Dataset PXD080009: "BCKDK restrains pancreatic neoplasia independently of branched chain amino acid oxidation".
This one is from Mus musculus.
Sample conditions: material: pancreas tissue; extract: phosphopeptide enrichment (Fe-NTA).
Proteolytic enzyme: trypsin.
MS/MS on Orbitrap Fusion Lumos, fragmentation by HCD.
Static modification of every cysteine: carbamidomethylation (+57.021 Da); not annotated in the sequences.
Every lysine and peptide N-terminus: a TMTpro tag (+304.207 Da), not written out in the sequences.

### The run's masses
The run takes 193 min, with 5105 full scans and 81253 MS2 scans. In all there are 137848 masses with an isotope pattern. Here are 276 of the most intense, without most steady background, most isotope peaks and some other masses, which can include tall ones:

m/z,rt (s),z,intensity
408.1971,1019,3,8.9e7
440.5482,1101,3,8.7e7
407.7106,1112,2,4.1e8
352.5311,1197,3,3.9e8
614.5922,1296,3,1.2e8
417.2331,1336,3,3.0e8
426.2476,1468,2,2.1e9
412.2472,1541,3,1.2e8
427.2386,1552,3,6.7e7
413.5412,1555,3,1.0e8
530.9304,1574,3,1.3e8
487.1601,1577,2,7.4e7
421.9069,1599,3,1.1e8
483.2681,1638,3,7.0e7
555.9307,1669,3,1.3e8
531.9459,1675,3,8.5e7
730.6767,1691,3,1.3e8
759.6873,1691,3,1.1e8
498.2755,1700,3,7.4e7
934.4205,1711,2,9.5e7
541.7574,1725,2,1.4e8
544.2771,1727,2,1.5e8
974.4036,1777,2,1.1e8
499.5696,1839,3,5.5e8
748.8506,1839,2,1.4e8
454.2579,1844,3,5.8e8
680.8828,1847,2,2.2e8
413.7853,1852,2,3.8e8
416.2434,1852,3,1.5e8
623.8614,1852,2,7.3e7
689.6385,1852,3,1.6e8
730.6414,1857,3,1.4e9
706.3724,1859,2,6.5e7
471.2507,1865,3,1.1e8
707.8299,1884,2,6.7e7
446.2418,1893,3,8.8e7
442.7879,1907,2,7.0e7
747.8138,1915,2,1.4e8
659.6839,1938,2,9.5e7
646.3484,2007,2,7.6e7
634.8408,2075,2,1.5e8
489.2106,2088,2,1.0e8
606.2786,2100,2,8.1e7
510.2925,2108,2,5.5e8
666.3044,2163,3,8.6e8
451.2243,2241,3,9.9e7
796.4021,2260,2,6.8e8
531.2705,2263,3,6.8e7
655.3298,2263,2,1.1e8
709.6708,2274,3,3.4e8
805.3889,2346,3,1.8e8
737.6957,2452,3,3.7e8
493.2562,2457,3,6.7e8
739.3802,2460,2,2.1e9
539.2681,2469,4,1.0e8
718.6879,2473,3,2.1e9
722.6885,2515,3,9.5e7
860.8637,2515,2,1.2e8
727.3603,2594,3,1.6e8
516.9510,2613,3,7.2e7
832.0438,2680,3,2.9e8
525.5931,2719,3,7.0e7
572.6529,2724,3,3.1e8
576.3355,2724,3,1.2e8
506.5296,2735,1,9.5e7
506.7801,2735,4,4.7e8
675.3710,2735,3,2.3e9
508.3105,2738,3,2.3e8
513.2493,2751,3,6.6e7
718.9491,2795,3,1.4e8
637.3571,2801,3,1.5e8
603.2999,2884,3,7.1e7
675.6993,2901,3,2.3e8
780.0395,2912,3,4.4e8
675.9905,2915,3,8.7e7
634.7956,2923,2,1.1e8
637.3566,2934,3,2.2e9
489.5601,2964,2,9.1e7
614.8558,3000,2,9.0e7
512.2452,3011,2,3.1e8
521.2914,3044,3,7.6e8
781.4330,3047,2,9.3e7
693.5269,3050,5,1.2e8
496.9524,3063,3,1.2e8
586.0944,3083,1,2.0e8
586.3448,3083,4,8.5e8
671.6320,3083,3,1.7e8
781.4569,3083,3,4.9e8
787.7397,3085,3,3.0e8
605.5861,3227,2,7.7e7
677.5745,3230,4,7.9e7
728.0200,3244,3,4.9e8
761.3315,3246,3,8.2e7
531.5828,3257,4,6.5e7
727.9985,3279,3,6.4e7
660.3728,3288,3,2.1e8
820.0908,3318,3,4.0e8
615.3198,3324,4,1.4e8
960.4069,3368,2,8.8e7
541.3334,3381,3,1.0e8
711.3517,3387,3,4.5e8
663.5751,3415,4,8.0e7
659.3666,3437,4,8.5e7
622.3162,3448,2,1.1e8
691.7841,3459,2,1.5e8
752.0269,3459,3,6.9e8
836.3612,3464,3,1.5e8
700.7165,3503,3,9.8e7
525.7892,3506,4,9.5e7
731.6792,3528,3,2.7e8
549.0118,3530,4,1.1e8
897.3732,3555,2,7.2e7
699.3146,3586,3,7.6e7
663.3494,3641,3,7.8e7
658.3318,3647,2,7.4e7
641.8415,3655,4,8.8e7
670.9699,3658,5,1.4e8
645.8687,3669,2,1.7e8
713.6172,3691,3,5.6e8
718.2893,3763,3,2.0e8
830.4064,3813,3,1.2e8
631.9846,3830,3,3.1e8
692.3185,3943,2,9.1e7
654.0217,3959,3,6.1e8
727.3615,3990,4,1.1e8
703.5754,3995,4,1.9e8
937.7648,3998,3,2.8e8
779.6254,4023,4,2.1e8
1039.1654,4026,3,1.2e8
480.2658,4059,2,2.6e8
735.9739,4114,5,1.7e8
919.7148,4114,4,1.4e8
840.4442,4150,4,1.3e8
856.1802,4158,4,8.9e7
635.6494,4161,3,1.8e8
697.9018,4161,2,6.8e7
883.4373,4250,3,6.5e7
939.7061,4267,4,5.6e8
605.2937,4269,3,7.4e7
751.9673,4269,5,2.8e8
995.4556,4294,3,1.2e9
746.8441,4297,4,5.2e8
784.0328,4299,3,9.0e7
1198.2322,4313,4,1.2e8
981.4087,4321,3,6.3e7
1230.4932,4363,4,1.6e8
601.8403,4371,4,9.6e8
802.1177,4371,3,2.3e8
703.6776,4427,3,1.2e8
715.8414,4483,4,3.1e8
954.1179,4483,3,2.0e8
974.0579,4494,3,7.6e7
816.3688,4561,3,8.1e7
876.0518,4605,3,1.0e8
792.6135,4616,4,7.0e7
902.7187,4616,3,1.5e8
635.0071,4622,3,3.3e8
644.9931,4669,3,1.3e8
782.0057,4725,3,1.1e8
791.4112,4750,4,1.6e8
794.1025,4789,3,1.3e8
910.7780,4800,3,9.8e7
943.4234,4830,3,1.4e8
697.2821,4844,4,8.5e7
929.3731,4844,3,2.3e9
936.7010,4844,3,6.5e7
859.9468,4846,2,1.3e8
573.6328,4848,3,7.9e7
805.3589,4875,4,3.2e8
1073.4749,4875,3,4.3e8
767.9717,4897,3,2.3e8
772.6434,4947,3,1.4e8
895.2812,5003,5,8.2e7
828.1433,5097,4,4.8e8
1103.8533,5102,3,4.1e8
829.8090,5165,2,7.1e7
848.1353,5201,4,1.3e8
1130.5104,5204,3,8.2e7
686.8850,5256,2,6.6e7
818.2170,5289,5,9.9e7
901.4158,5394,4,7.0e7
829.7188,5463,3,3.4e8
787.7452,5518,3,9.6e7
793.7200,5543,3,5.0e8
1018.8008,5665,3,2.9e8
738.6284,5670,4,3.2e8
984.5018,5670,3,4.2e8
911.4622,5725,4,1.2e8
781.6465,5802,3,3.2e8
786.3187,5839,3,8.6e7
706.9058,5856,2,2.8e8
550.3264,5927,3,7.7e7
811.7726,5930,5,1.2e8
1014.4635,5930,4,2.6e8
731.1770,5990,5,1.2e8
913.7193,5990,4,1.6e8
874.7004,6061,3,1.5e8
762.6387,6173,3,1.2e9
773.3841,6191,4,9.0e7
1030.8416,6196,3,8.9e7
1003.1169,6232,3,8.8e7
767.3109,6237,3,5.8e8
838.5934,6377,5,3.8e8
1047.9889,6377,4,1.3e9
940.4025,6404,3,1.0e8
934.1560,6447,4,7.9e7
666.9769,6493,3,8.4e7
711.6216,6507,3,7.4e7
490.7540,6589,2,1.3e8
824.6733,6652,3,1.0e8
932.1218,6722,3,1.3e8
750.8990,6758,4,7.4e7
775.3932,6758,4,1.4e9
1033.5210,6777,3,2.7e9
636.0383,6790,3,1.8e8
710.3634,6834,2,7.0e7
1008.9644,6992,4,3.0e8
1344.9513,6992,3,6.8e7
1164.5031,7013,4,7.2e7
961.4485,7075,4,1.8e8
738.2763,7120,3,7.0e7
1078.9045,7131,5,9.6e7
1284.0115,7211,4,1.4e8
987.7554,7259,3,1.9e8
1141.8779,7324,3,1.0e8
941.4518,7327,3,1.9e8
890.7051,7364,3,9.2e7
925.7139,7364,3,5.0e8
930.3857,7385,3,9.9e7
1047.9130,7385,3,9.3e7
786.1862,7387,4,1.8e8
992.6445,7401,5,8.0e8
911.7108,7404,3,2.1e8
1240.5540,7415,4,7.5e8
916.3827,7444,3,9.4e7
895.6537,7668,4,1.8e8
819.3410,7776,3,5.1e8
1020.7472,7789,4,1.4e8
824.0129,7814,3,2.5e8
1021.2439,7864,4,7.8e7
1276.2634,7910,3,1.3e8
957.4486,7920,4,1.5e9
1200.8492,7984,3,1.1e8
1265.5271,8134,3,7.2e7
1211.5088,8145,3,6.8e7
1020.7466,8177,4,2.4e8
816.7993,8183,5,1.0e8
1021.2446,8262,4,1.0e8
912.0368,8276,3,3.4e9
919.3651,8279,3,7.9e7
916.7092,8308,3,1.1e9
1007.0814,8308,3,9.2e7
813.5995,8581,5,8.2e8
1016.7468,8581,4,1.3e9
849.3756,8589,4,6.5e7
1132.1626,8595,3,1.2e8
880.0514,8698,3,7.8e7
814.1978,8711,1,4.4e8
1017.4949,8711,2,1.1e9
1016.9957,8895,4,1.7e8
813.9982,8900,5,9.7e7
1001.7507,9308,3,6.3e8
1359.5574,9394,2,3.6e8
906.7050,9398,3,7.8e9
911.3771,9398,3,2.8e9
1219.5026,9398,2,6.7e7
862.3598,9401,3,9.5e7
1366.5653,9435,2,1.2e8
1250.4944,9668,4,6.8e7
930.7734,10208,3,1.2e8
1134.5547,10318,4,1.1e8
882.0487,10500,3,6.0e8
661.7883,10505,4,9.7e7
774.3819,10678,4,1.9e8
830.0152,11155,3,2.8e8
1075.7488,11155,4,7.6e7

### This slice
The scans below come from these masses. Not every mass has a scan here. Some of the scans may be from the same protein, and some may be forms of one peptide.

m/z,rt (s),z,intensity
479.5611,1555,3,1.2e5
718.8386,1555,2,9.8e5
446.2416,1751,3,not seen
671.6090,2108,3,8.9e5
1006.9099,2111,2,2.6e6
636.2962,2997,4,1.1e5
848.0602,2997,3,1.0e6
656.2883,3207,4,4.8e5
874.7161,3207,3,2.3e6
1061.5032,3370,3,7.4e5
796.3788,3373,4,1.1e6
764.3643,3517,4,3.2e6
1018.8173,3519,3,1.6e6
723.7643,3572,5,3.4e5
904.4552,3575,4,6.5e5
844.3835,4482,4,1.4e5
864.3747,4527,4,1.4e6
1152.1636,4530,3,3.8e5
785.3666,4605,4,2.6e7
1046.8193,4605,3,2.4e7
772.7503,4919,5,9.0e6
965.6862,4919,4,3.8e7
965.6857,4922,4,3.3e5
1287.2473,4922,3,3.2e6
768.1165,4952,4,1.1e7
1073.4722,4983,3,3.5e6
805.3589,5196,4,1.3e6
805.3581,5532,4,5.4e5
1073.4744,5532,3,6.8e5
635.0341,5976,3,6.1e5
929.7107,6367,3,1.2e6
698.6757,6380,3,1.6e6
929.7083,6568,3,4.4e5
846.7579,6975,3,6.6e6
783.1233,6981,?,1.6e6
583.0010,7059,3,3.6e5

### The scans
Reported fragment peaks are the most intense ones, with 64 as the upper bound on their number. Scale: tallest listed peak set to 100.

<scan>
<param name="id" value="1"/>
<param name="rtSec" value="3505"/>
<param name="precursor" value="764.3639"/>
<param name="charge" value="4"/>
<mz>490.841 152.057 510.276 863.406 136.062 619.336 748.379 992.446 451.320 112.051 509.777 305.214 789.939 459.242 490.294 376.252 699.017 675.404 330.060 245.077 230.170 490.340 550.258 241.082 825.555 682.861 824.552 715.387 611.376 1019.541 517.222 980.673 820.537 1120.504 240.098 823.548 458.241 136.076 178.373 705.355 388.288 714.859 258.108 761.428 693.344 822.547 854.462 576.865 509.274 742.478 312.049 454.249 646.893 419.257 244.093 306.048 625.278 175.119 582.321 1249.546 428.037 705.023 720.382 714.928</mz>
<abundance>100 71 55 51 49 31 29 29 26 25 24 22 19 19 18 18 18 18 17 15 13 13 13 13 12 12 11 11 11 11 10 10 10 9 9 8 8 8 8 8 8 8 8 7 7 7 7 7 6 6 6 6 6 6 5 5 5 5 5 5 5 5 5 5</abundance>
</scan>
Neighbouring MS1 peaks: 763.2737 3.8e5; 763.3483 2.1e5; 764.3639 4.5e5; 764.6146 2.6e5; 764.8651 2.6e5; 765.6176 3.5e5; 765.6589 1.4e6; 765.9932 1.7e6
Matches:
1) ANEEDEQEEGGDGAS(+79.97)GDPKK (0.99)
Protein: 28 kDa heat- and acid-stable phosphoprotein (Pdap1, Q3UHX2)
Annotated peaks: int. EQ-H2O at 240.098 | int. NE at 244.093 | int. ED at 245.077 | int. EQ at 258.108 | intact tag at 305.214 | b1 at 376.252 | y1 at 451.320 | b2 at 490.294 | y3²⁺ at 490.841 | y5²⁺ at 576.865 | y6-H3PO4²⁺ at 611.376 | b3 at 619.336 | y7-H3PO4²⁺ at 646.893 | y8-H3PO4²⁺ at 675.404 | y8-H2O²⁺ at 715.387 | a4 at 720.382 | b4 at 748.379 | y10-H3PO4²⁺ at 761.428 | y11-H3PO4²⁺ at 789.939 | y12-H3PO4²⁺ at 854.462 | b5 at 863.406 | y3 at 980.673 | b6 at 992.446 | b7 at 1120.504 | b8 at 1249.546

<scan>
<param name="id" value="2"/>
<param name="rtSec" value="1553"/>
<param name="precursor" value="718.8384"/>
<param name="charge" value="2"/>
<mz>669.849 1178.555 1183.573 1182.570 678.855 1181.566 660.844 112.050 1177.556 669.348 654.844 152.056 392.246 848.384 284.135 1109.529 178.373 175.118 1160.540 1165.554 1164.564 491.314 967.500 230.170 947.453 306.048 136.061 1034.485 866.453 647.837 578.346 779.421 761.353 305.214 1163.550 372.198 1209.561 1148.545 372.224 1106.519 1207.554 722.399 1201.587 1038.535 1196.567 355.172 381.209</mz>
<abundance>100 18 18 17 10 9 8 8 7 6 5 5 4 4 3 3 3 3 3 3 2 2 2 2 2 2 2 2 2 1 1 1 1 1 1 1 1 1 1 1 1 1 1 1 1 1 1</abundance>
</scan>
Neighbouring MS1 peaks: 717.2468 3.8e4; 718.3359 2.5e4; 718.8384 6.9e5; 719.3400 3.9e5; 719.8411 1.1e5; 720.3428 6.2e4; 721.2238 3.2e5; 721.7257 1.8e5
Matches:
1) SVSGSGSTAGS(+79.97)R (0.98)
Protein: Plectin (Plec, Q9QXS1)
Annotated peaks: y1 at 175.118 | intact tag at 305.214 | y4-H3PO4 at 372.198 | b1 at 392.246 | b2 at 491.314 | b3 at 578.346 | parent-H3PO4²⁺ at 669.849 | b5 at 722.399 | y9-H3PO4 at 761.353 | b6 at 779.421 | y10-H3PO4 at 848.384 | b7 at 866.453 | y11-H3PO4 at 947.453 | b8 at 967.500 | b9 at 1038.535

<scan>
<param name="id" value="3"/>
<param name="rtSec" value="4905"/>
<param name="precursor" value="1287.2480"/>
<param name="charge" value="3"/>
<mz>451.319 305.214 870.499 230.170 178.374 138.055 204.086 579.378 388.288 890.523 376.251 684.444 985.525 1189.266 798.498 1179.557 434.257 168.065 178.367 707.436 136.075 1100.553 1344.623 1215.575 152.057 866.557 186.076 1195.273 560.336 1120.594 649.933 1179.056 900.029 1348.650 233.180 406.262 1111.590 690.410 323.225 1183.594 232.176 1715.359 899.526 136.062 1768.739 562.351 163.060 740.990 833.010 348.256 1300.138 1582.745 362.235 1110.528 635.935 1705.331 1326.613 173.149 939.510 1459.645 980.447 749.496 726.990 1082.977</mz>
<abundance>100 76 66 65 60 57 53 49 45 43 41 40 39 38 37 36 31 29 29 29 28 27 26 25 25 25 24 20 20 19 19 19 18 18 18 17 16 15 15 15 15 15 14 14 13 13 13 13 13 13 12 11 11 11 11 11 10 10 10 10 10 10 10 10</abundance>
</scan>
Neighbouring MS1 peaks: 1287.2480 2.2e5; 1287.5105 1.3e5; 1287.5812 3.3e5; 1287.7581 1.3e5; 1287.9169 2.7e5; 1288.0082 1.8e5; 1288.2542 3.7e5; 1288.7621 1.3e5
Matches:
1) EKKS(+79.97)LDS(+79.97)DES(+79.97)EDEDDDYQQK (0.99)
Protein: 28 kDa heat- and acid-stable phosphoprotein (Pdap1, Q3UHX2)
Annotated peaks: imm. Y at 136.075 | intact tag at 305.214 | a1 at 406.262 | b1 at 434.257 | y1 at 451.319 | y2-NH3 at 562.351 | y2 at 579.378 | b3²⁺ at 649.933 | b4-H3PO4²⁺ at 684.444 | y3-NH3 at 690.410 | y3 at 707.436 | b5-H3PO4²⁺ at 740.990 | b6-H3PO4²⁺ at 798.498 | b2 at 866.557 | y4 at 870.499 | b8-H3PO4²⁺ at 939.510 | y5 at 985.525 | y6 at 1100.553 | y7 at 1215.575 | y8-H2O at 1326.613 | y8 at 1344.623 | y9 at 1459.645

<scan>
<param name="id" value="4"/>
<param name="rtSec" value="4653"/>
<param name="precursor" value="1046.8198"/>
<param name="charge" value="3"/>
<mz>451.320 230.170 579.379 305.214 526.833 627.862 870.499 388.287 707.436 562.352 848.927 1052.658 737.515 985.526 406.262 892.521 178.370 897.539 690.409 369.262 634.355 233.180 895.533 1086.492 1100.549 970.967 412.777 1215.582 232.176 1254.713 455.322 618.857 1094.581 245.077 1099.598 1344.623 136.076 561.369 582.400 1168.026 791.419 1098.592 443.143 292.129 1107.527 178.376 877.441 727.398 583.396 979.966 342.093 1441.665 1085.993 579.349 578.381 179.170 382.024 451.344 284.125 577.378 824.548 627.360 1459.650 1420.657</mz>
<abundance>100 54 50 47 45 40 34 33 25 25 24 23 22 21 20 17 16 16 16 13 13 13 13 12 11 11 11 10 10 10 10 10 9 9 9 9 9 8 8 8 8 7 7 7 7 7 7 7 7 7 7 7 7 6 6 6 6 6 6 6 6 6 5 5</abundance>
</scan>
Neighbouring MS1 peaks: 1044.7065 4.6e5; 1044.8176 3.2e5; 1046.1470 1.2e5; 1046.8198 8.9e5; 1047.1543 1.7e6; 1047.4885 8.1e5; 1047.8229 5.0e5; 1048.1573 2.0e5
Compared with scan 3, the neutral mass is about 721.28 Da lighter. The peaks in common include that scan's y2, y3, y4, y5, y6, y7, y8 and y9.
Matches:
1) KSLDSDES(+79.97)EDEDDDYQQK (0.95)
Protein: 28 kDa heat- and acid-stable phosphoprotein (Pdap1, Q3UHX2)
Annotated peaks: imm. Y at 136.076 | int. DE at 245.077 | int. YQ at 292.129 | intact tag at 305.214 | b1²⁺ at 369.262 | b2²⁺ at 412.777 | y1 at 451.320 | b4²⁺ at 526.833 | y2-H2O at 561.369 | y2-NH3 at 562.352 | y2 at 579.379 | b6-H2O²⁺ at 618.857 | b6²⁺ at 627.862 | y3-NH3 at 690.409 | y3 at 707.436 | b1 at 737.515 | b9-H3PO4²⁺ at 791.419 | b2 at 824.548 | b10-H3PO4²⁺ at 848.927 | y4 at 870.499 | b12-H3PO4²⁺ at 970.967 | y5 at 985.526 | b4 at 1052.658 | b14-H3PO4²⁺ at 1085.993 | b14-H3PO4²⁺+i at 1086.492 | y6 at 1100.549 | y7 at 1215.582 | b6 at 1254.713 | y8 at 1344.623 | y9 at 1459.650

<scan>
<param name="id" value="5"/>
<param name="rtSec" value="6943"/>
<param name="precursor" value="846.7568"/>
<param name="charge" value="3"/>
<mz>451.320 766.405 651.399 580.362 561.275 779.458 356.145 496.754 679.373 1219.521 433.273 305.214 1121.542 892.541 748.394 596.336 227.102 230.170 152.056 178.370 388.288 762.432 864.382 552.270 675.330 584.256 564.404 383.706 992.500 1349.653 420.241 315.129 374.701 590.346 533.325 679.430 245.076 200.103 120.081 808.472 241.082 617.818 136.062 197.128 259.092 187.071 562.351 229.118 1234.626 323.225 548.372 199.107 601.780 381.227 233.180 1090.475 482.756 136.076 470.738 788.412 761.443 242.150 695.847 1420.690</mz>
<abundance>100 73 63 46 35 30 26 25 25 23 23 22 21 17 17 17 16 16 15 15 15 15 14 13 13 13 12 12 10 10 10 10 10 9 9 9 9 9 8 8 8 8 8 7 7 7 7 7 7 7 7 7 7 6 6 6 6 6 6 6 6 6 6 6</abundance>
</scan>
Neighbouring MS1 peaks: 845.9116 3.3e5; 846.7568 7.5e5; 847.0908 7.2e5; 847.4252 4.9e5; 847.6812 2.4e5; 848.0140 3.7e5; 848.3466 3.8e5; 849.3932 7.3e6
Matches:
1) QYT(+79.97)SPEEIDAQLQAEK (0.60)
2) QYTS(+79.97)PEEIDAQLQAEK (0.40)
Protein: 28 kDa heat- and acid-stable phosphoprotein (Pdap1, Q3UHX2)
Annotated peaks (first sequence): imm. Y at 136.076 | int. DA at 187.071 | int. PE-CO at 199.107 | int. AQ at 200.103 | int. PE at 227.102 | int. ID at 229.118 | int. EE-H2O at 241.082 | int. QL at 242.150 | int. EE at 259.092 | intact tag at 305.214 | int. DAQ at 315.129 | int. PEE at 356.145 | y4-H2O²⁺ at 381.227 | b1 at 433.273 | y1 at 451.320 | y2-H2O at 562.351 | y2 at 580.362 | int. PEEID at 584.256 | b2 at 596.336 | y3 at 651.399 | b3-H3PO4 at 679.373 | y4-H2O at 761.443 | y4-NH3 at 762.432 | b4-H3PO4 at 766.405 | y4 at 779.458 | b4 at 864.382 | y5 at 892.541 | b6-H3PO4 at 992.500 | b6 at 1090.475 | b7-H3PO4 at 1121.542 | b7 at 1219.521 | b8-H3PO4 at 1234.626 | b9-H3PO4 at 1349.653 | b10-H3PO4 at 1420.690

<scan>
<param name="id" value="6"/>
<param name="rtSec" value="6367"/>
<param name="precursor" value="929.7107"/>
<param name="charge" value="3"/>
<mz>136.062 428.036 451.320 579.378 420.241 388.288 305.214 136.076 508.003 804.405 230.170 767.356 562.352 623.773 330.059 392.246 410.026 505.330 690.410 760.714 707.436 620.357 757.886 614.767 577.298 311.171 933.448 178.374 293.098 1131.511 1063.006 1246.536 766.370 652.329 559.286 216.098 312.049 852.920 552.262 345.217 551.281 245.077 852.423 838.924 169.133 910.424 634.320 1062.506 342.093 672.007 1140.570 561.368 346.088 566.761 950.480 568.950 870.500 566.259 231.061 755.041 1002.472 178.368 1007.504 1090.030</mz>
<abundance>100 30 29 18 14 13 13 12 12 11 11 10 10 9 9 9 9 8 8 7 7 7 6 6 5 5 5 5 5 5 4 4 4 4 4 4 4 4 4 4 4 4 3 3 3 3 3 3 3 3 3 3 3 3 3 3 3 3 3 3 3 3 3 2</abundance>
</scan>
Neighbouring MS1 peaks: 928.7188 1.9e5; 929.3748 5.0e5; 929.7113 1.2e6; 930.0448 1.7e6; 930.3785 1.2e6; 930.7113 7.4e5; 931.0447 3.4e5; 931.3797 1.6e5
Matches:
1) SLDS(+79.97)DES(+79.97)EDEDDDYQQK at M+1 (0.90)
2) SLDS(+79.97)DESEDEDDDY(+79.97)QQK at M+1 (0.05)
Protein: 28 kDa heat- and acid-stable phosphoprotein (Pdap1, Q3UHX2)
Annotated peaks (first sequence): imm. Y at 136.076 | intact tag at 305.214 | int. DDD at 346.088 | b1 at 392.246 | y1 at 451.320 | b2 at 505.330 | y2-H2O at 561.368 | y2-NH3 at 562.352 | y2 at 579.378 | b3 at 620.357 | y3-NH3 at 690.410 | y3 at 707.436 | b5-H3PO4 at 804.405 | y4 at 870.500 | b6-H3PO4 at 933.448

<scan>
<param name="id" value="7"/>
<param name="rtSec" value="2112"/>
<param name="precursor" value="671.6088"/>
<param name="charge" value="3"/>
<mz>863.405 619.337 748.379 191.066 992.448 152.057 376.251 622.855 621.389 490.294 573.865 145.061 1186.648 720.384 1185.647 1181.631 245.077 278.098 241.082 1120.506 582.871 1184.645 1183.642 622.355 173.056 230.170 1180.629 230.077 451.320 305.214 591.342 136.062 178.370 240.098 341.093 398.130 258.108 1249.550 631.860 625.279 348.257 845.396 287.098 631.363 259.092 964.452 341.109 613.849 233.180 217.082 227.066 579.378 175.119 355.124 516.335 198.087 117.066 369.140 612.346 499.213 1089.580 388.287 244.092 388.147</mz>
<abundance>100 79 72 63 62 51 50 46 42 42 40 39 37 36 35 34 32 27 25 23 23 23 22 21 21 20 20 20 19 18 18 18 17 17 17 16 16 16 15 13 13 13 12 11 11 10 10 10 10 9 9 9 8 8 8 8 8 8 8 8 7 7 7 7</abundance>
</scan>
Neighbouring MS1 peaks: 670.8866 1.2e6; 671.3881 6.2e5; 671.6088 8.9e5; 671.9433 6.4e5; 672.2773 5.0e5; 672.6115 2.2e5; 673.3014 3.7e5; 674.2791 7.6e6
Relative to scan 1, the neutral mass is about 1041.62 Da lighter. Recurring here: scan 1's b1, b2, b3, b4, b5, b6, b7 and b8.
Matches:
1) ANEEDEQEEGGDGASGD (0.99)
Protein: 28 kDa heat- and acid-stable phosphoprotein (Pdap1, Q3UHX2)
Annotated peaks: y2-H2O at 173.056 | y2 at 191.066 | int. GGD at 230.077 | int. EGG at 244.092 | y3 at 278.098 | int. GGDG at 287.098 | intact tag at 305.214 | a1 at 348.257 | b1 at 376.251 | y5-H2O at 388.147 | b2 at 490.294 | a3 at 591.342 | b3 at 619.337 | a4 at 720.384 | b4 at 748.379 | b5-H2O at 845.396 | b5 at 863.405 | a6 at 964.452 | b6 at 992.448 | b7 at 1120.506 | b8 at 1249.550

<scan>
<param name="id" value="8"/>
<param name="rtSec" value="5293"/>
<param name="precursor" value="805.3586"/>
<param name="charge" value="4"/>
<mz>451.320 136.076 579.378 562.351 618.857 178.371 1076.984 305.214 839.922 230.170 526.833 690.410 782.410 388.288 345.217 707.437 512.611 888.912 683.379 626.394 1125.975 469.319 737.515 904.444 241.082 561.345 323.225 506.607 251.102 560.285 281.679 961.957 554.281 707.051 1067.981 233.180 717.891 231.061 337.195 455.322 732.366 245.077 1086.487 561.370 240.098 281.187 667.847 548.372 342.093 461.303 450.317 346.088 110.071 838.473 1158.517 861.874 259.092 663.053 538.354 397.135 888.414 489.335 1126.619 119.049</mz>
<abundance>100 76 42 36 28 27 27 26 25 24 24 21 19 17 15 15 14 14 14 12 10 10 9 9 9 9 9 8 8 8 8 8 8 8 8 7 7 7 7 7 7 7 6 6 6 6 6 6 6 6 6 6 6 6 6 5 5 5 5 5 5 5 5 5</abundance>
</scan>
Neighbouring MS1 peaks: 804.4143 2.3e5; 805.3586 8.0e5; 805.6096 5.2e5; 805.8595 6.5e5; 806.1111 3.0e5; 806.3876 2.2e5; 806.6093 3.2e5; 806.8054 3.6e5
Relative to scan 4, this peptide measures about 79.97 Da heavier. Recurring here: that scan's b1, b4²⁺, y1, y2 and y3. Shifted by that mass, divided by the ion's charge: that scan's b6²⁺ to 667.847.
Matches:
1) KSLDS(+79.97)DES(+79.97)EDEDDDYQQK (0.95)
Protein: 28 kDa heat- and acid-stable phosphoprotein (Pdap1, Q3UHX2)
Annotated peaks: imm. Y at 136.076 | int. DD at 231.061 | int. DE at 245.077 | y2-NH3²⁺ at 281.679 | intact tag at 305.214 | int. DDD at 346.088 | y1 at 451.320 | b3²⁺ at 469.319 | b4²⁺ at 526.833 | b5-H3PO4²⁺ at 561.345 | y2-H2O at 561.370 | y2-NH3 at 562.351 | y2 at 579.378 | b6-H3PO4²⁺ at 618.857 | b6²⁺ at 667.847 | b7-H3PO4²⁺ at 683.379 | y3-NH3 at 690.410 | y3 at 707.437 | b7²⁺ at 732.366 | b1 at 737.515 | b10-H3PO4²⁺ at 888.912 | b14-H3PO4²⁺ at 1125.975

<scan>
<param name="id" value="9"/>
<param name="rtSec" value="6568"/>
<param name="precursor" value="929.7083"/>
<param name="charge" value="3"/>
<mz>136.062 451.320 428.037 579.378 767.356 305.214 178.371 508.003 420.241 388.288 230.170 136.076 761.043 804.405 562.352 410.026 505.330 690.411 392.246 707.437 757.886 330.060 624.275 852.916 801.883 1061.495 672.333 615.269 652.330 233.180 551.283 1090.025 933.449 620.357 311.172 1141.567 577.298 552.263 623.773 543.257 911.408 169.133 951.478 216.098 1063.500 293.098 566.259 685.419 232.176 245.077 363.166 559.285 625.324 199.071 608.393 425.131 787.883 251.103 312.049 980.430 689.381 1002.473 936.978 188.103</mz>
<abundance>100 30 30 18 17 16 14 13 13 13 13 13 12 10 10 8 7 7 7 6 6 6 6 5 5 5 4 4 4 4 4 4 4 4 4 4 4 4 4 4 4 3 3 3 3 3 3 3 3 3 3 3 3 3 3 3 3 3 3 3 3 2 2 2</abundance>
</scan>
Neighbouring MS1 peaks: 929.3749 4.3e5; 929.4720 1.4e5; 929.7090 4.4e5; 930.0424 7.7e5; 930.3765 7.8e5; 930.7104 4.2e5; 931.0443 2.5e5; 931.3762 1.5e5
Matches:
1) SLDS(+79.97)DES(+79.97)EDEDDDYQQK at M+1 (0.70)
2) SLDS(+79.97)DESEDEDDDY(+79.97)QQK at M+1 (0.25)
Protein: 28 kDa heat- and acid-stable phosphoprotein (Pdap1, Q3UHX2)
Annotated peaks (first sequence): imm. Y at 136.076 | intact tag at 305.214 | b1 at 392.246 | y1 at 451.320 | b2 at 505.330 | y2-NH3 at 562.352 | y2 at 579.378 | b3 at 620.357 | b4-H3PO4 at 689.381 | y3-NH3 at 690.411 | y3 at 707.437 | b5-H3PO4 at 804.405 | b6-H3PO4 at 933.449

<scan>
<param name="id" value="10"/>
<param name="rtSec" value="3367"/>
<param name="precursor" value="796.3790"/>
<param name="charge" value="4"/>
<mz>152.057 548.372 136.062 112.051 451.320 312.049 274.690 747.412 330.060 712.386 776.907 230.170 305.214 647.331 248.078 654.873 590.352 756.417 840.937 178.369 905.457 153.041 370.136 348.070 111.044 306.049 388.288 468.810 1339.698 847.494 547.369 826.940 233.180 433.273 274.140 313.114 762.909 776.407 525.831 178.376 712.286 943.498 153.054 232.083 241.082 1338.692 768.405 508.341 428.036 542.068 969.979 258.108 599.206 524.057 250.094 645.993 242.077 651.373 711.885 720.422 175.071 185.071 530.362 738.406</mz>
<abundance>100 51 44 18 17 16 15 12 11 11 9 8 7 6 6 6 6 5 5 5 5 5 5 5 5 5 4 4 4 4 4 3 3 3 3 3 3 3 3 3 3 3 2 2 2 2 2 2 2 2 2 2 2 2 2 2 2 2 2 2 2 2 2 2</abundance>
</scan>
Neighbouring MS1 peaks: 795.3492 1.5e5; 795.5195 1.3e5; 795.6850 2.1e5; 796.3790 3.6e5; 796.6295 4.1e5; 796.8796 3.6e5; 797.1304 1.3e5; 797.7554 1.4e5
Matches:
1) QKANEEDEQEEGGDGAS(+79.97)GDPK (0.99)
Protein: 28 kDa heat- and acid-stable phosphoprotein (Pdap1, Q3UHX2)
Annotated peaks: y2²⁺ at 274.690 | intact tag at 305.214 | b1 at 433.273 | y1 at 451.320 | b3²⁺ at 468.810 | b4²⁺ at 525.831 | y2-H2O at 530.362 | y2 at 548.372 | b5²⁺ at 590.352 | b6²⁺ at 654.873 | b7²⁺ at 712.386 | y4 at 720.422 | b8²⁺ at 776.907 | b9²⁺ at 840.937 | b10²⁺ at 905.457 | b11²⁺ at 969.979

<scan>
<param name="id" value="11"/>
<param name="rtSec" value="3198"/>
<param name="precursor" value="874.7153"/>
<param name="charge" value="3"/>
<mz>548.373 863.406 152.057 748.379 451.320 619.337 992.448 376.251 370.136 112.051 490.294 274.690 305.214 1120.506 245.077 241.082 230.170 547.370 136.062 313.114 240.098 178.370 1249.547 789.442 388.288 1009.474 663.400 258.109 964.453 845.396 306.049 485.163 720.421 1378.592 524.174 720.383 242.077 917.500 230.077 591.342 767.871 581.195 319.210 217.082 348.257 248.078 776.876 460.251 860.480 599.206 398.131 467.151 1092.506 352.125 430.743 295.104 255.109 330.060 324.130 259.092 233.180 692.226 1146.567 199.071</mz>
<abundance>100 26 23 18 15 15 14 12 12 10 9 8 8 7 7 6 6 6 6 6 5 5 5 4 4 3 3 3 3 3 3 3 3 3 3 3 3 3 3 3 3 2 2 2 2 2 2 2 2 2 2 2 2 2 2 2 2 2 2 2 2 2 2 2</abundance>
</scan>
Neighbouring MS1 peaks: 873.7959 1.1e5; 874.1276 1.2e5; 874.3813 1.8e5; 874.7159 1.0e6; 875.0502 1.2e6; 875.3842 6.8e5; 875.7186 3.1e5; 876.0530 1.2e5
Relative to scan 1, this peptide measures about 432.30 Da lighter. The peaks in common include that scan's b2, b3, b4, b5, b6, b7, b8 and y1. Moved by the same mass, divided by the ion's charge: that scan's y3 to 548.373 (y2 here), y3²⁺ to 274.690 (y2²⁺ here).
Matches:
1) ANEEDEQEEGGDGAS(+79.97)GDPK (0.99)
Protein: 28 kDa heat- and acid-stable phosphoprotein (Pdap1, Q3UHX2)
Annotated peaks: int. ED-CO at 217.082 | int. GGD at 230.077 | int. EQ-H2O at 240.098 | int. EE-H2O at 241.082 | int. ED at 245.077 | int. EQ at 258.109 | int. EE at 259.092 | y2²⁺ at 274.690 | intact tag at 305.214 | a1 at 348.257 | b1 at 376.251 | y6-H3PO4²⁺ at 430.743 | y1 at 451.320 | b2 at 490.294 | y2 at 548.373 | a3 at 591.342 | b3 at 619.337 | y3 at 663.400 | a4 at 720.383 | y4 at 720.421 | b4 at 748.379 | y5-H3PO4 at 789.442 | b5-H2O at 845.396 | y6-H3PO4 at 860.480 | b5 at 863.406 | y7-H3PO4 at 917.500 | a6 at 964.453 | b6 at 992.448 | a7 at 1092.506 | b7 at 1120.506 | y10-H3PO4 at 1146.567 | b8 at 1249.547 | b9 at 1378.592

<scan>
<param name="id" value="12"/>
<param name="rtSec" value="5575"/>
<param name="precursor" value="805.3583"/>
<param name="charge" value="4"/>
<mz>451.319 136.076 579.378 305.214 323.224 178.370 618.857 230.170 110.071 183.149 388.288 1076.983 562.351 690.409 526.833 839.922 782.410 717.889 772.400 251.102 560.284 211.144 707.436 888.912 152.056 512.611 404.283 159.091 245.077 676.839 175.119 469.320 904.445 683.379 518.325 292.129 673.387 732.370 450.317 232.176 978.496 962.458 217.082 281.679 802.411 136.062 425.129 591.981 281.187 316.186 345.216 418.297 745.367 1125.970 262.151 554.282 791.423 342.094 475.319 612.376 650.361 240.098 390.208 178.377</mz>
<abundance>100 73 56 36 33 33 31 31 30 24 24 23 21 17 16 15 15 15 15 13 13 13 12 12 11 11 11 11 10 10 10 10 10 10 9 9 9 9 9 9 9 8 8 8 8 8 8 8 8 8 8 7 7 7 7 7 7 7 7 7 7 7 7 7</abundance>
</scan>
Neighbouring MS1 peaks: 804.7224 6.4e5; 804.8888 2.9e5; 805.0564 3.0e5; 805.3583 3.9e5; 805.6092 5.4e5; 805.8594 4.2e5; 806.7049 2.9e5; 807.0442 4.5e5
Same precursor as scan 8, but 5 min later. Shared peaks include that scan's b3²⁺, b4²⁺, b7²⁺, y1, y2 and y3.
Matches:
1) KSLDS(+79.97)DES(+79.97)EDEDDDYQQK (0.95)
2) KSLDS(+79.97)DESEDEDDDY(+79.97)QQK (0.05)
Protein: 28 kDa heat- and acid-stable phosphoprotein (Pdap1, Q3UHX2)
Annotated peaks (first sequence): imm. Y at 136.076 | y2-NH3²⁺ at 281.679 | intact tag at 305.214 | y1 at 451.319 | b3²⁺ at 469.320 | b4-NH3²⁺ at 518.325 | b4²⁺ at 526.833 | y2-NH3 at 562.351 | y2 at 579.378 | b6-H3PO4²⁺ at 618.857 | b7-H3PO4²⁺ at 683.379 | y3-NH3 at 690.409 | y3 at 707.436 | b7²⁺ at 732.370 | b10-H3PO4²⁺ at 888.912 | b14-H3PO4²⁺ at 1125.970

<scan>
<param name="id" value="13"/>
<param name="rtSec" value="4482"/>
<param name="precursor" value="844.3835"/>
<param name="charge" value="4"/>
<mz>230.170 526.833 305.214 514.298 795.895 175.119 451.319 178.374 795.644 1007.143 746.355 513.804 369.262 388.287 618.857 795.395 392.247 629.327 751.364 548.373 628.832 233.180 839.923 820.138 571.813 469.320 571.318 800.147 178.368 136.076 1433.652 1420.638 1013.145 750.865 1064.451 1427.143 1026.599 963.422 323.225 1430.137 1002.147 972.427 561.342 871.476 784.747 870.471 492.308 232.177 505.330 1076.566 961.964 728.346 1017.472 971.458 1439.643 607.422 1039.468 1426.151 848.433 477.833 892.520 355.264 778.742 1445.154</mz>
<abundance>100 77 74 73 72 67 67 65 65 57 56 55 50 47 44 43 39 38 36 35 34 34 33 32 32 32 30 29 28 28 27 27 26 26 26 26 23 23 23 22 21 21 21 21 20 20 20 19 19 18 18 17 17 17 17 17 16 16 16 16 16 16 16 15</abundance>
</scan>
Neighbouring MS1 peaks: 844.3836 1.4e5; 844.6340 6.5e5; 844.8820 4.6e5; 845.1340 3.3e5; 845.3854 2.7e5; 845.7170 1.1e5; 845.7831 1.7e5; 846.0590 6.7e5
Relative to scan 8, the neutral mass is about 156.10 Da heavier. Shared peaks include that scan's b3²⁺ and b4²⁺. Moved by the same mass: that scan's y1 to 607.422 (y2 here).
Matches:
1) KSLDS(+79.97)DES(+79.97)EDEDDDYQQKR (0.99)
Protein: 28 kDa heat- and acid-stable phosphoprotein (Pdap1, Q3UHX2)
Annotated peaks: imm. Y at 136.076 | y1 at 175.119 | intact tag at 305.214 | b1²⁺ at 369.262 | b3²⁺ at 469.320 | y5²⁺ at 513.804 | b4²⁺ at 526.833 | b5-H3PO4²⁺ at 561.342 | y6²⁺ at 571.318 | y2 at 607.422 | b6-H3PO4²⁺ at 618.857 | y7²⁺ at 628.832 | y9²⁺ at 750.865 | y9²⁺+i at 751.364 | y5 at 1026.599

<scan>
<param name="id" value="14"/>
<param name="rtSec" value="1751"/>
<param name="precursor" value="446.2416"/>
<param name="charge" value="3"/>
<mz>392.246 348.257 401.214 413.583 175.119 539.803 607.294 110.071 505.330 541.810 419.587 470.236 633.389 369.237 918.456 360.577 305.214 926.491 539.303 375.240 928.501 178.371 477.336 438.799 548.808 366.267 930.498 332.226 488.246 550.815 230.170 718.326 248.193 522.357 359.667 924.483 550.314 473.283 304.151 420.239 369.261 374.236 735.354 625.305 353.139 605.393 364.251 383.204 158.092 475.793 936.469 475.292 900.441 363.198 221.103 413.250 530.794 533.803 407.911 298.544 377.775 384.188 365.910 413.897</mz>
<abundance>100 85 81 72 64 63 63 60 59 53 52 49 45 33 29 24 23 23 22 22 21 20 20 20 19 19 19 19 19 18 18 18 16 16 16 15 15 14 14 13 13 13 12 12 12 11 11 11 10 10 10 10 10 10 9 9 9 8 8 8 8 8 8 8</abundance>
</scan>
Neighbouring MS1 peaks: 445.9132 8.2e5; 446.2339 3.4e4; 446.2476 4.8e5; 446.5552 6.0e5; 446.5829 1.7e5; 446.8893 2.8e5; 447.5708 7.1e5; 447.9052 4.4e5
Matches: none found

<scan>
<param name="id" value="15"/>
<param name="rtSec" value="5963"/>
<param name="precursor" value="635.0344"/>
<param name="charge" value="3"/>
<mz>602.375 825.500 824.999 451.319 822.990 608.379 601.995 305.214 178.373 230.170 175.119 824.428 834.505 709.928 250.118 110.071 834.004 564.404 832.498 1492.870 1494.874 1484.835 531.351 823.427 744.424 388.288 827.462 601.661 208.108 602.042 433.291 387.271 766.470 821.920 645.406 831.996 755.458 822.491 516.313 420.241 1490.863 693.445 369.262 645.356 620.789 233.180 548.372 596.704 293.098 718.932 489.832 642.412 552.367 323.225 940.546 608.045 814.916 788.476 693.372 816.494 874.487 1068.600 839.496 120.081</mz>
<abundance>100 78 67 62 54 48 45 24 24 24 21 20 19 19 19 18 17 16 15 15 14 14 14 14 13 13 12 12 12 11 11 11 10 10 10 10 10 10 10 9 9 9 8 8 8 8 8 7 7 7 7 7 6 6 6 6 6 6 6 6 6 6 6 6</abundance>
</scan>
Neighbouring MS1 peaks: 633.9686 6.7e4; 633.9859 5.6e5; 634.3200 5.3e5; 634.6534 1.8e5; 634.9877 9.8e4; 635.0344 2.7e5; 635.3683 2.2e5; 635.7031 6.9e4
Matches:
1) KQIT(+79.97)VEELVR (0.99)
Protein: Plectin (Plec, Q9QXS1)
Annotated peaks: y1 at 175.119 | intact tag at 305.214 | b1²⁺ at 369.262 | y3 at 387.271 | b2²⁺ at 433.291 | b3²⁺ at 489.832 | y4 at 516.313 | b4-H3PO4²⁺ at 531.351 | parent-H3PO4³⁺ at 602.375 | y5 at 645.356 | b6-H3PO4²⁺ at 645.406 | b7-H3PO4²⁺ at 709.928 | y6 at 744.424 | b8-H3PO4²⁺ at 766.470 | y7-H3PO4 at 827.462 | y8-H3PO4 at 940.546 | y9-H3PO4 at 1068.600

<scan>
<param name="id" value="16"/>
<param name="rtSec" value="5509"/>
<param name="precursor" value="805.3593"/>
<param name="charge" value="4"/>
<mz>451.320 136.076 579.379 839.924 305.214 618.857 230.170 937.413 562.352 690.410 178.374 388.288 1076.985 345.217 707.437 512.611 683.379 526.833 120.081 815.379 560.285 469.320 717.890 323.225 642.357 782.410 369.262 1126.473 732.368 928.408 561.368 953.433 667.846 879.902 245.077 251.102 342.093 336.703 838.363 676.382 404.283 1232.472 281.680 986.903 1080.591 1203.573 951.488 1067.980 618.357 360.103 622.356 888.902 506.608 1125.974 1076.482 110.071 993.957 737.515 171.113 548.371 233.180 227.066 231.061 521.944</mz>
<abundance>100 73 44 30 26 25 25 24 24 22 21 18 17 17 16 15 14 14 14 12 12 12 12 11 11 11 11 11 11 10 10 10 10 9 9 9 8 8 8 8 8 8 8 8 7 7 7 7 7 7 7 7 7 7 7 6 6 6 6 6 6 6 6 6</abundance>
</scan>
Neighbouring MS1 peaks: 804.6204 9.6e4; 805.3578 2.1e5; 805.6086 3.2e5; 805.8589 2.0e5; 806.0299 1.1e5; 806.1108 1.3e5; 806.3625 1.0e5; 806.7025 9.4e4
The same precursor as scan 8, but 4 min later. Shared peaks include scan 8's b1, b3²⁺, b4²⁺, b6²⁺, b7²⁺, y1, y2 and y3.
Matches:
1) KSLDS(+79.97)DES(+79.97)EDEDDDYQQK (0.98)
Protein: 28 kDa heat- and acid-stable phosphoprotein (Pdap1, Q3UHX2)
Annotated peaks: imm. Y at 136.076 | int. DE-H2O at 227.066 | int. DD at 231.061 | int. DE at 245.077 | y2-NH3²⁺ at 281.680 | intact tag at 305.214 | int. DED-H2O at 342.093 | int. DED at 360.103 | b1²⁺ at 369.262 | y1 at 451.320 | b3²⁺ at 469.320 | b4²⁺ at 526.833 | y2-H2O at 561.368 | y2-NH3 at 562.352 | y2 at 579.379 | b6-H3PO4²⁺ at 618.857 | b6²⁺ at 667.846 | b7-H3PO4²⁺ at 683.379 | y3-NH3 at 690.410 | y3 at 707.437 | b7²⁺ at 732.368 | b1 at 737.515 | b11-H3PO4²⁺ at 953.433 | b14-H3PO4²⁺ at 1125.974 | b14-H3PO4²⁺+i at 1126.473

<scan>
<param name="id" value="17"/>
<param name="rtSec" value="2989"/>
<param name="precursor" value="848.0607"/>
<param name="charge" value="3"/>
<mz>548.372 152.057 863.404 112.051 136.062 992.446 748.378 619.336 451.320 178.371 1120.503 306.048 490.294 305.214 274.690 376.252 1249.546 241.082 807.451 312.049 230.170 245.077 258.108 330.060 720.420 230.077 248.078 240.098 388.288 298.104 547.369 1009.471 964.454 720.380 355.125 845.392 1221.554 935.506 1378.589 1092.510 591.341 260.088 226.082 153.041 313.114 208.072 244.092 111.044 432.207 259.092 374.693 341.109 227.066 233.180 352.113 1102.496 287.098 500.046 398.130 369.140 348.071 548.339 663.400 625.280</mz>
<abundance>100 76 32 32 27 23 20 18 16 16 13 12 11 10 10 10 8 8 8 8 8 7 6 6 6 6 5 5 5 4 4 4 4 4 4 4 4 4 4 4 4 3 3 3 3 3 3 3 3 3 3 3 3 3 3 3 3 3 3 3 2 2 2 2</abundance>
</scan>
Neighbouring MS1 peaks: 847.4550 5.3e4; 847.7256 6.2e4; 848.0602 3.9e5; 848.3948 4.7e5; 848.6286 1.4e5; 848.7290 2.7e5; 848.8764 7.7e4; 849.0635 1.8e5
Compared with scan 11, this peptide measures about 79.96 Da lighter. Recurring here: scan 11's b7, b8, b9, y1, y2, y2²⁺, y3 and y4.
Matches:
1) ANEEDEQEEGGDGASGDPK (0.99)
Protein: 28 kDa heat- and acid-stable phosphoprotein (Pdap1, Q3UHX2)
Annotated peaks: int. NE-H2O at 226.082 | int. ED-H2O at 227.066 | int. GGD at 230.077 | int. EQ-H2O at 240.098 | int. EE-H2O at 241.082 | int. NE at 244.092 | int. ED at 245.077 | int. EQ at 258.108 | int. EE at 259.092 | int. SGD at 260.088 | y2²⁺ at 274.690 | int. GGDG at 287.098 | intact tag at 305.214 | b1 at 376.252 | y1 at 451.320 | b2 at 490.294 | y2 at 548.372 | a3 at 591.341 | b3 at 619.336 | y3 at 663.400 | a4 at 720.380 | y4 at 720.420 | b4 at 748.378 | y5 at 807.451 | b5-H2O at 845.392 | b5 at 863.404 | y7 at 935.506 | a6 at 964.454 | b6 at 992.446 | a7 at 1092.510 | b7-H2O at 1102.496 | b7 at 1120.503 | a8 at 1221.554 | b8 at 1249.546 | b9 at 1378.589

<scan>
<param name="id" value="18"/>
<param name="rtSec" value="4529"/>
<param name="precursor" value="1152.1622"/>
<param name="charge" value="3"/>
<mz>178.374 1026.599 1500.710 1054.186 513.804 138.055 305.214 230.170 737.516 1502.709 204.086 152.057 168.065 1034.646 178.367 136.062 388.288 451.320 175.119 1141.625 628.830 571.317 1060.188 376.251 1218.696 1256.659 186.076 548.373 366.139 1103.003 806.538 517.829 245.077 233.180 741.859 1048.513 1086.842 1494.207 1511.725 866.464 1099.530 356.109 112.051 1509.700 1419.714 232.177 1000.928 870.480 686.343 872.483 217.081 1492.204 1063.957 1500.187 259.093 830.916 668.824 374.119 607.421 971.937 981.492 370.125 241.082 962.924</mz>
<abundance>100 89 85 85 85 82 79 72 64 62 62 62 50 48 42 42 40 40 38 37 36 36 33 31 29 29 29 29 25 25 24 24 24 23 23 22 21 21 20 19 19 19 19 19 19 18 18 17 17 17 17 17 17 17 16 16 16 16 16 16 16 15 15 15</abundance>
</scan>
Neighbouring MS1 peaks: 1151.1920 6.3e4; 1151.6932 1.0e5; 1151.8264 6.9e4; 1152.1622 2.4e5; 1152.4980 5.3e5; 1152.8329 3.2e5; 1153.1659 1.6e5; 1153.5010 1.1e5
Against scan 13, the neutral mass is about 79.96 Da heavier. Recurring here: that scan's y1, y2, y5, y5²⁺, y6²⁺ and y7²⁺.
Matches:
1) KS(+79.97)LDS(+79.97)DES(+79.97)EDEDDDYQQKR (0.95)
Protein: 28 kDa heat- and acid-stable phosphoprotein (Pdap1, Q3UHX2)
Annotated peaks: y1 at 175.119 | intact tag at 305.214 | int. EDE-H2O at 356.109 | int. EDE at 374.119 | y5²⁺ at 513.804 | b4-H3PO4²⁺ at 517.829 | y6²⁺ at 571.317 | y2 at 607.421 | y7²⁺ at 628.830 | y8²⁺ at 686.343 | b1 at 737.516 | y9-H2O²⁺ at 741.859 | b2-H3PO4 at 806.538 | y13-H3PO4²⁺ at 971.937 | y5 at 1026.599 | b4-H3PO4 at 1034.646 | y6 at 1141.625 | y7 at 1256.659 | y9 at 1500.710

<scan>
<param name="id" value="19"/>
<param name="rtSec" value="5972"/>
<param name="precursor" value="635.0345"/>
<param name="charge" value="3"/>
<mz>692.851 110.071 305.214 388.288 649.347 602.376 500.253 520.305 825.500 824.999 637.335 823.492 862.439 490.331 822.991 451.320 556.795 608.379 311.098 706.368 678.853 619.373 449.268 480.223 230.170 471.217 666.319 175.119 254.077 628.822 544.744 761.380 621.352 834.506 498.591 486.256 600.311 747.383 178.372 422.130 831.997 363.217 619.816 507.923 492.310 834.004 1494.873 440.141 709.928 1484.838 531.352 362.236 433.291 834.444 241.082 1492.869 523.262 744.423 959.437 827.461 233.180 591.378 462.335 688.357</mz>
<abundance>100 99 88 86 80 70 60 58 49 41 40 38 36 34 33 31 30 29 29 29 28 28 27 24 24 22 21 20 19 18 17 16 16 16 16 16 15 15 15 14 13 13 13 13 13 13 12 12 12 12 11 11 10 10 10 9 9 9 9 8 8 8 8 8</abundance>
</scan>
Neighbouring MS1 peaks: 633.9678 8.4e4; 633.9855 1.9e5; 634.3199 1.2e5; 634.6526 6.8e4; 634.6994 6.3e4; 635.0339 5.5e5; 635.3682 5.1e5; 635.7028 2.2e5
Same precursor as scan 15 and at about the same time. Recurring here: that scan's b2²⁺, y1 and y6.
Matches:
1) KQIT(+79.97)VEELVR (0.90)
Protein: Plectin (Plec, Q9QXS1)
Annotated peaks: y1 at 175.119 | intact tag at 305.214 | b2²⁺ at 433.291 | b4-H3PO4²⁺ at 531.352 | parent-H3PO4³⁺ at 602.376 | b5-NH3²⁺ at 621.352 | b7-H3PO4²⁺ at 709.928 | y6 at 744.423 | y7-H3PO4 at 827.461

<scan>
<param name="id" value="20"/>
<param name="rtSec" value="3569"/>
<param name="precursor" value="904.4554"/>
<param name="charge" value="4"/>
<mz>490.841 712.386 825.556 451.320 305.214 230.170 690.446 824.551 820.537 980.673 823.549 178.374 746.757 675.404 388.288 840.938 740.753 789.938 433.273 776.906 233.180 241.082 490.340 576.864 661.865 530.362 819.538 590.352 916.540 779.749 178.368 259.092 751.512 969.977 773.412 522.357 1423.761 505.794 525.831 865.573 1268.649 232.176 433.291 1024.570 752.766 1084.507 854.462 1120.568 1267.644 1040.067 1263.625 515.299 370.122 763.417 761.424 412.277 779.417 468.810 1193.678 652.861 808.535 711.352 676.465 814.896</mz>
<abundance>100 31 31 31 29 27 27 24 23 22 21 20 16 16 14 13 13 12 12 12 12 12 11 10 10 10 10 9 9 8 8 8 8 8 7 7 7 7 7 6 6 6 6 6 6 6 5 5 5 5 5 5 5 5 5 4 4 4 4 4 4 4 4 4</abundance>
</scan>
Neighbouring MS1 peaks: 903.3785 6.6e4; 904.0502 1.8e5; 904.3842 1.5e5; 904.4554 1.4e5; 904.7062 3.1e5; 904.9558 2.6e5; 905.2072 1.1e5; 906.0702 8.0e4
Compared with scan 10, the neutral mass is about 432.31 Da heavier. Shared peaks include scan 10's b3²⁺, b4²⁺, b5²⁺, b7²⁺, b8²⁺, b9²⁺, b11²⁺ and y1. Moved by the same mass, divided by the ion's charge: scan 10's y2 to 980.673 (y3 here), y2²⁺ to 490.841 (y3²⁺ here).
Matches:
1) QKANEEDEQEEGGDGAS(+79.97)GDPKK (0.99)
Protein: 28 kDa heat- and acid-stable phosphoprotein (Pdap1, Q3UHX2)
Annotated peaks: int. EE-H2O at 241.082 | int. EE at 259.092 | intact tag at 305.214 | b1 at 433.273 | b2²⁺ at 433.291 | y1 at 451.320 | b3²⁺ at 468.810 | y3²⁺ at 490.841 | b4²⁺ at 525.831 | int. PK at 530.362 | y5²⁺ at 576.864 | b5²⁺ at 590.352 | y8-H3PO4²⁺ at 675.404 | b7²⁺ at 712.386 | y10-H3PO4²⁺ at 761.424 | b8²⁺ at 776.906 | y11-H3PO4²⁺ at 789.938 | b9²⁺ at 840.938 | y12-H3PO4²⁺ at 854.462 | b2 at 865.573 | b11²⁺ at 969.977 | y3 at 980.673 | b14²⁺ at 1084.507 | b7 at 1423.761

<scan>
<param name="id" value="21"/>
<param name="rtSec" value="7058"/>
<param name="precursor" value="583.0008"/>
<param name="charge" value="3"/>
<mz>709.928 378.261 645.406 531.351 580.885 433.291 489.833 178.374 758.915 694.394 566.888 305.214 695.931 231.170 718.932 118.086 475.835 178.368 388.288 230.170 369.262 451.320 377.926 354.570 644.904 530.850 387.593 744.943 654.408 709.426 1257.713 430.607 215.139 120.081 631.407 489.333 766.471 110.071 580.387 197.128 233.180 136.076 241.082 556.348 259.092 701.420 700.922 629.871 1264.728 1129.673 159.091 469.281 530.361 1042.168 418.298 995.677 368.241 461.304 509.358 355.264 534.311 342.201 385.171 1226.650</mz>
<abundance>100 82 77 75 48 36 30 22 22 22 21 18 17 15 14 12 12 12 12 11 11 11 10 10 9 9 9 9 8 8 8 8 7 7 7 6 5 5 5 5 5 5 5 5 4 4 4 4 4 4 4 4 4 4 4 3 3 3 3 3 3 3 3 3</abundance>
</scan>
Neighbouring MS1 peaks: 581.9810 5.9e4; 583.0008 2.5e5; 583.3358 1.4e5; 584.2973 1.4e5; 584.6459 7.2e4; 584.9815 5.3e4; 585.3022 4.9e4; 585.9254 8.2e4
Compared with scan 15, this peptide measures about 156.10 Da lighter. Recurring here: that scan's b1²⁺, b2²⁺ and b3²⁺. Shifted by that mass: scan 15's y3 to 231.170 (y2 here).
Matches:
1) KQIT(+79.97)VEELV (0.99)
Protein: Plectin (Plec, Q9QXS1)
Annotated peaks: y1 at 118.086 | y2 at 231.170 | int. EE-H2O at 241.082 | int. EE at 259.092 | intact tag at 305.214 | y3-H2O at 342.201 | b1²⁺ at 369.262 | b2²⁺ at 433.291 | b3²⁺ at 489.833 | b4-H3PO4²⁺ at 531.351 | b5-H3PO4²⁺ at 580.885 | b5²⁺ at 629.871 | b6-H3PO4²⁺ at 645.406 | b6²⁺ at 694.394 | b7-H3PO4²⁺ at 709.928 | b7²⁺ at 758.915 | b8-H3PO4²⁺ at 766.471

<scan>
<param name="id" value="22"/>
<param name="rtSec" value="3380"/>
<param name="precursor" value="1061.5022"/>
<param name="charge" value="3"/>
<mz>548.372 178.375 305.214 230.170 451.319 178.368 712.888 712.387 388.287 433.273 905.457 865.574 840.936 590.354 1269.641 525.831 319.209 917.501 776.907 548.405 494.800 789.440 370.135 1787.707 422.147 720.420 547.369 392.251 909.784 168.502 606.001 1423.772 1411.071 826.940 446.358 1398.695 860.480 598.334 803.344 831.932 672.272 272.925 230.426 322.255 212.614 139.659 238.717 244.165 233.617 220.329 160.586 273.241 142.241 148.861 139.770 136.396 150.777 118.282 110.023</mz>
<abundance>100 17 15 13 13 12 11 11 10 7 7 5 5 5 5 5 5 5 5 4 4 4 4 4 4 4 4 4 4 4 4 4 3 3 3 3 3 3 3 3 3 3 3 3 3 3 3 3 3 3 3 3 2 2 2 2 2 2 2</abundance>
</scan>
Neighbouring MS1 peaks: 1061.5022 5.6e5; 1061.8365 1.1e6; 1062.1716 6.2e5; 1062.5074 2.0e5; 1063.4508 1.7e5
Same neutral mass as scan 10, in a different charge state and at about the same time. The peaks in common include that scan's b5²⁺, b7²⁺, b8²⁺, b9²⁺, b10²⁺, y1, y2 and y4.
Matches:
1) QKANEEDEQEEGGDGAS(+79.97)GDPK (0.99)
Protein: 28 kDa heat- and acid-stable phosphoprotein (Pdap1, Q3UHX2)
Annotated peaks: intact tag at 305.214 | b1 at 433.273 | y1 at 451.319 | b4²⁺ at 525.831 | y2 at 548.372 | b5²⁺ at 590.354 | b7²⁺ at 712.387 | b7²⁺+i at 712.888 | y4 at 720.420 | b8²⁺ at 776.907 | y5-H3PO4 at 789.440 | b9-H2O²⁺ at 831.932 | b9²⁺ at 840.936 | y6-H3PO4 at 860.480 | b2 at 865.574 | b10²⁺ at 905.457 | y7-H3PO4 at 917.501 | b7 at 1423.772

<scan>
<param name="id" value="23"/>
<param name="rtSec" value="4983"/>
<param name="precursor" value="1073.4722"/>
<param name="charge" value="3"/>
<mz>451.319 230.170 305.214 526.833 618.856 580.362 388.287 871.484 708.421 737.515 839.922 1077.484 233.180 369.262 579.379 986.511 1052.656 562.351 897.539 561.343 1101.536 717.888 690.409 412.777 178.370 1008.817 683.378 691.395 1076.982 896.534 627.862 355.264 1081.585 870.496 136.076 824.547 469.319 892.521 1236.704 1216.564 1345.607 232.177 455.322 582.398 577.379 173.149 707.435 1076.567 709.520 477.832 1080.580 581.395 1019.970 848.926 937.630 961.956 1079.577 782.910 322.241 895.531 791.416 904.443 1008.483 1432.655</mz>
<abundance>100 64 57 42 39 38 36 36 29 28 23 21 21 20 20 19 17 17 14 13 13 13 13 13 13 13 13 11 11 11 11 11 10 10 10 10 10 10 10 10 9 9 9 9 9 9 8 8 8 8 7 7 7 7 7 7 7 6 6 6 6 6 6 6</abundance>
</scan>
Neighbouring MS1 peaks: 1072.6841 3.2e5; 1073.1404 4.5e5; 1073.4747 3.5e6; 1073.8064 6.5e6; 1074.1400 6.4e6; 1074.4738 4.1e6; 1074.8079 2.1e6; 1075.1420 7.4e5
The same neutral mass as scan 12, in a different charge state, but 10 min earlier. A modification may sit on another residue here, which would move the fragments between the two sites. Recurring here: scan 12's b3²⁺, b4²⁺, y1, y2 and y3.
Matches:
1) KSLDS(+79.97)DESEDEDDDY(+79.97)QQK (0.65)
2) KSLDS(+79.97)DES(+79.97)EDEDDDYQQK (0.30)
Protein: 28 kDa heat- and acid-stable phosphoprotein (Pdap1, Q3UHX2)
Annotated peaks (first sequence): imm. Y at 136.076 | intact tag at 305.214 | b1²⁺ at 369.262 | b2²⁺ at 412.777 | y1 at 451.319 | b3²⁺ at 469.319 | b4²⁺ at 526.833 | b5-H3PO4²⁺ at 561.343 | y2-NH3 at 562.351 | y2 at 579.379 | b6-H3PO4²⁺ at 618.856 | b7-H3PO4²⁺ at 683.378 | y3-NH3 at 690.409 | y3 at 707.435 | a1 at 709.520 | b1 at 737.515 | b9-H3PO4²⁺ at 791.416 | b2 at 824.547 | b10-H3PO4²⁺ at 848.926 | b3 at 937.630 | b4 at 1052.656 | b6-H3PO4 at 1236.704

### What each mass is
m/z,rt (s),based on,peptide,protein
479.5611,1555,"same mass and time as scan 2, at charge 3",SVSGSGSTAGS(+79.97)R,Plec
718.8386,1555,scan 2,SVSGSGSTAGS(+79.97)R,Plec
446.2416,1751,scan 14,unknown,-
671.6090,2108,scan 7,ANEEDEQEEGGDGASGD,Pdap1
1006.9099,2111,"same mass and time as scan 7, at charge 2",ANEEDEQEEGGDGASGD,Pdap1
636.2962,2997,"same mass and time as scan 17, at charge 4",ANEEDEQEEGGDGASGDPK,Pdap1
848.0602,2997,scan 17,ANEEDEQEEGGDGASGDPK,Pdap1
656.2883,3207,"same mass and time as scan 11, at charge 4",ANEEDEQEEGGDGAS(+79.97)GDPK,Pdap1
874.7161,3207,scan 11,ANEEDEQEEGGDGAS(+79.97)GDPK,Pdap1
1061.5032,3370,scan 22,QKANEEDEQEEGGDGAS(+79.97)GDPK,Pdap1
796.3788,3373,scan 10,QKANEEDEQEEGGDGAS(+79.97)GDPK,Pdap1
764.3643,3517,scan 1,ANEEDEQEEGGDGAS(+79.97)GDPKK,Pdap1
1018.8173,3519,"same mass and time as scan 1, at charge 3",ANEEDEQEEGGDGAS(+79.97)GDPKK,Pdap1
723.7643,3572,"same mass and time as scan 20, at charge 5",QKANEEDEQEEGGDGAS(+79.97)GDPKK,Pdap1
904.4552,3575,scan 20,QKANEEDEQEEGGDGAS(+79.97)GDPKK,Pdap1
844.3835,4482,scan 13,KSLDS(+79.97)DES(+79.97)EDEDDDYQQKR,Pdap1
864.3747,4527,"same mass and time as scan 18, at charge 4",KS(+79.97)LDS(+79.97)DES(+79.97)EDEDDDYQQKR,Pdap1
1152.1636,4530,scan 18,KS(+79.97)LDS(+79.97)DES(+79.97)EDEDDDYQQKR,Pdap1
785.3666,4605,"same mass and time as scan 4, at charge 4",KSLDSDES(+79.97)EDEDDDYQQK,Pdap1
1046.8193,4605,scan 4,KSLDSDES(+79.97)EDEDDDYQQK,Pdap1
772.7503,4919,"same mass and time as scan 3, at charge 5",EKKS(+79.97)LDS(+79.97)DES(+79.97)EDEDDDYQQK,Pdap1
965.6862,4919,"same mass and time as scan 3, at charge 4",EKKS(+79.97)LDS(+79.97)DES(+79.97)EDEDDDYQQK,Pdap1
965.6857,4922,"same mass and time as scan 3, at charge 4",EKKS(+79.97)LDS(+79.97)DES(+79.97)EDEDDDYQQK,Pdap1
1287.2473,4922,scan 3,EKKS(+79.97)LDS(+79.97)DES(+79.97)EDEDDDYQQK,Pdap1
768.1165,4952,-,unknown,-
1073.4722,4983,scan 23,KSLDS(+79.97)DESEDEDDDY(+79.97)QQK (site uncertain),Pdap1
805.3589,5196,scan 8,KSLDS(+79.97)DES(+79.97)EDEDDDYQQK,Pdap1
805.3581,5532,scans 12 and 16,KSLDS(+79.97)DES(+79.97)EDEDDDYQQK,Pdap1
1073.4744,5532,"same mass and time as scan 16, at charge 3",KSLDS(+79.97)DES(+79.97)EDEDDDYQQK,Pdap1
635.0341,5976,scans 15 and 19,KQIT(+79.97)VEELVR,Plec
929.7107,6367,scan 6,SLDS(+79.97)DES(+79.97)EDEDDDYQQK at M+1 (site uncertain),Pdap1
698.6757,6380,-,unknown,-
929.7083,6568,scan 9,SLDS(+79.97)DES(+79.97)EDEDDDYQQK at M+1 (site uncertain),Pdap1
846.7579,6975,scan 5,QYT(+79.97)SPEEIDAQLQAEK (site uncertain),Pdap1
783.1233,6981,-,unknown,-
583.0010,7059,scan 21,KQIT(+79.97)VEELV,Plec

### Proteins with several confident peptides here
- Scans 1, 3, 4, 5, 6, 7, 8, 9, 10, 11, 12, 13, 16, 17, 18, 20, 22 and 23: 10 peptides of 28 kDa heat- and acid-stable phosphoprotein (Pdap1, Q3UHX2). These scans cover residues 16-74 of its 181 residues.
- Scans 2, 15, 19 and 21: 3 peptides of Plectin (Plec, Q9QXS1). These scans cover residues 4034-4043 and 4623-4634 of its 4691 residues.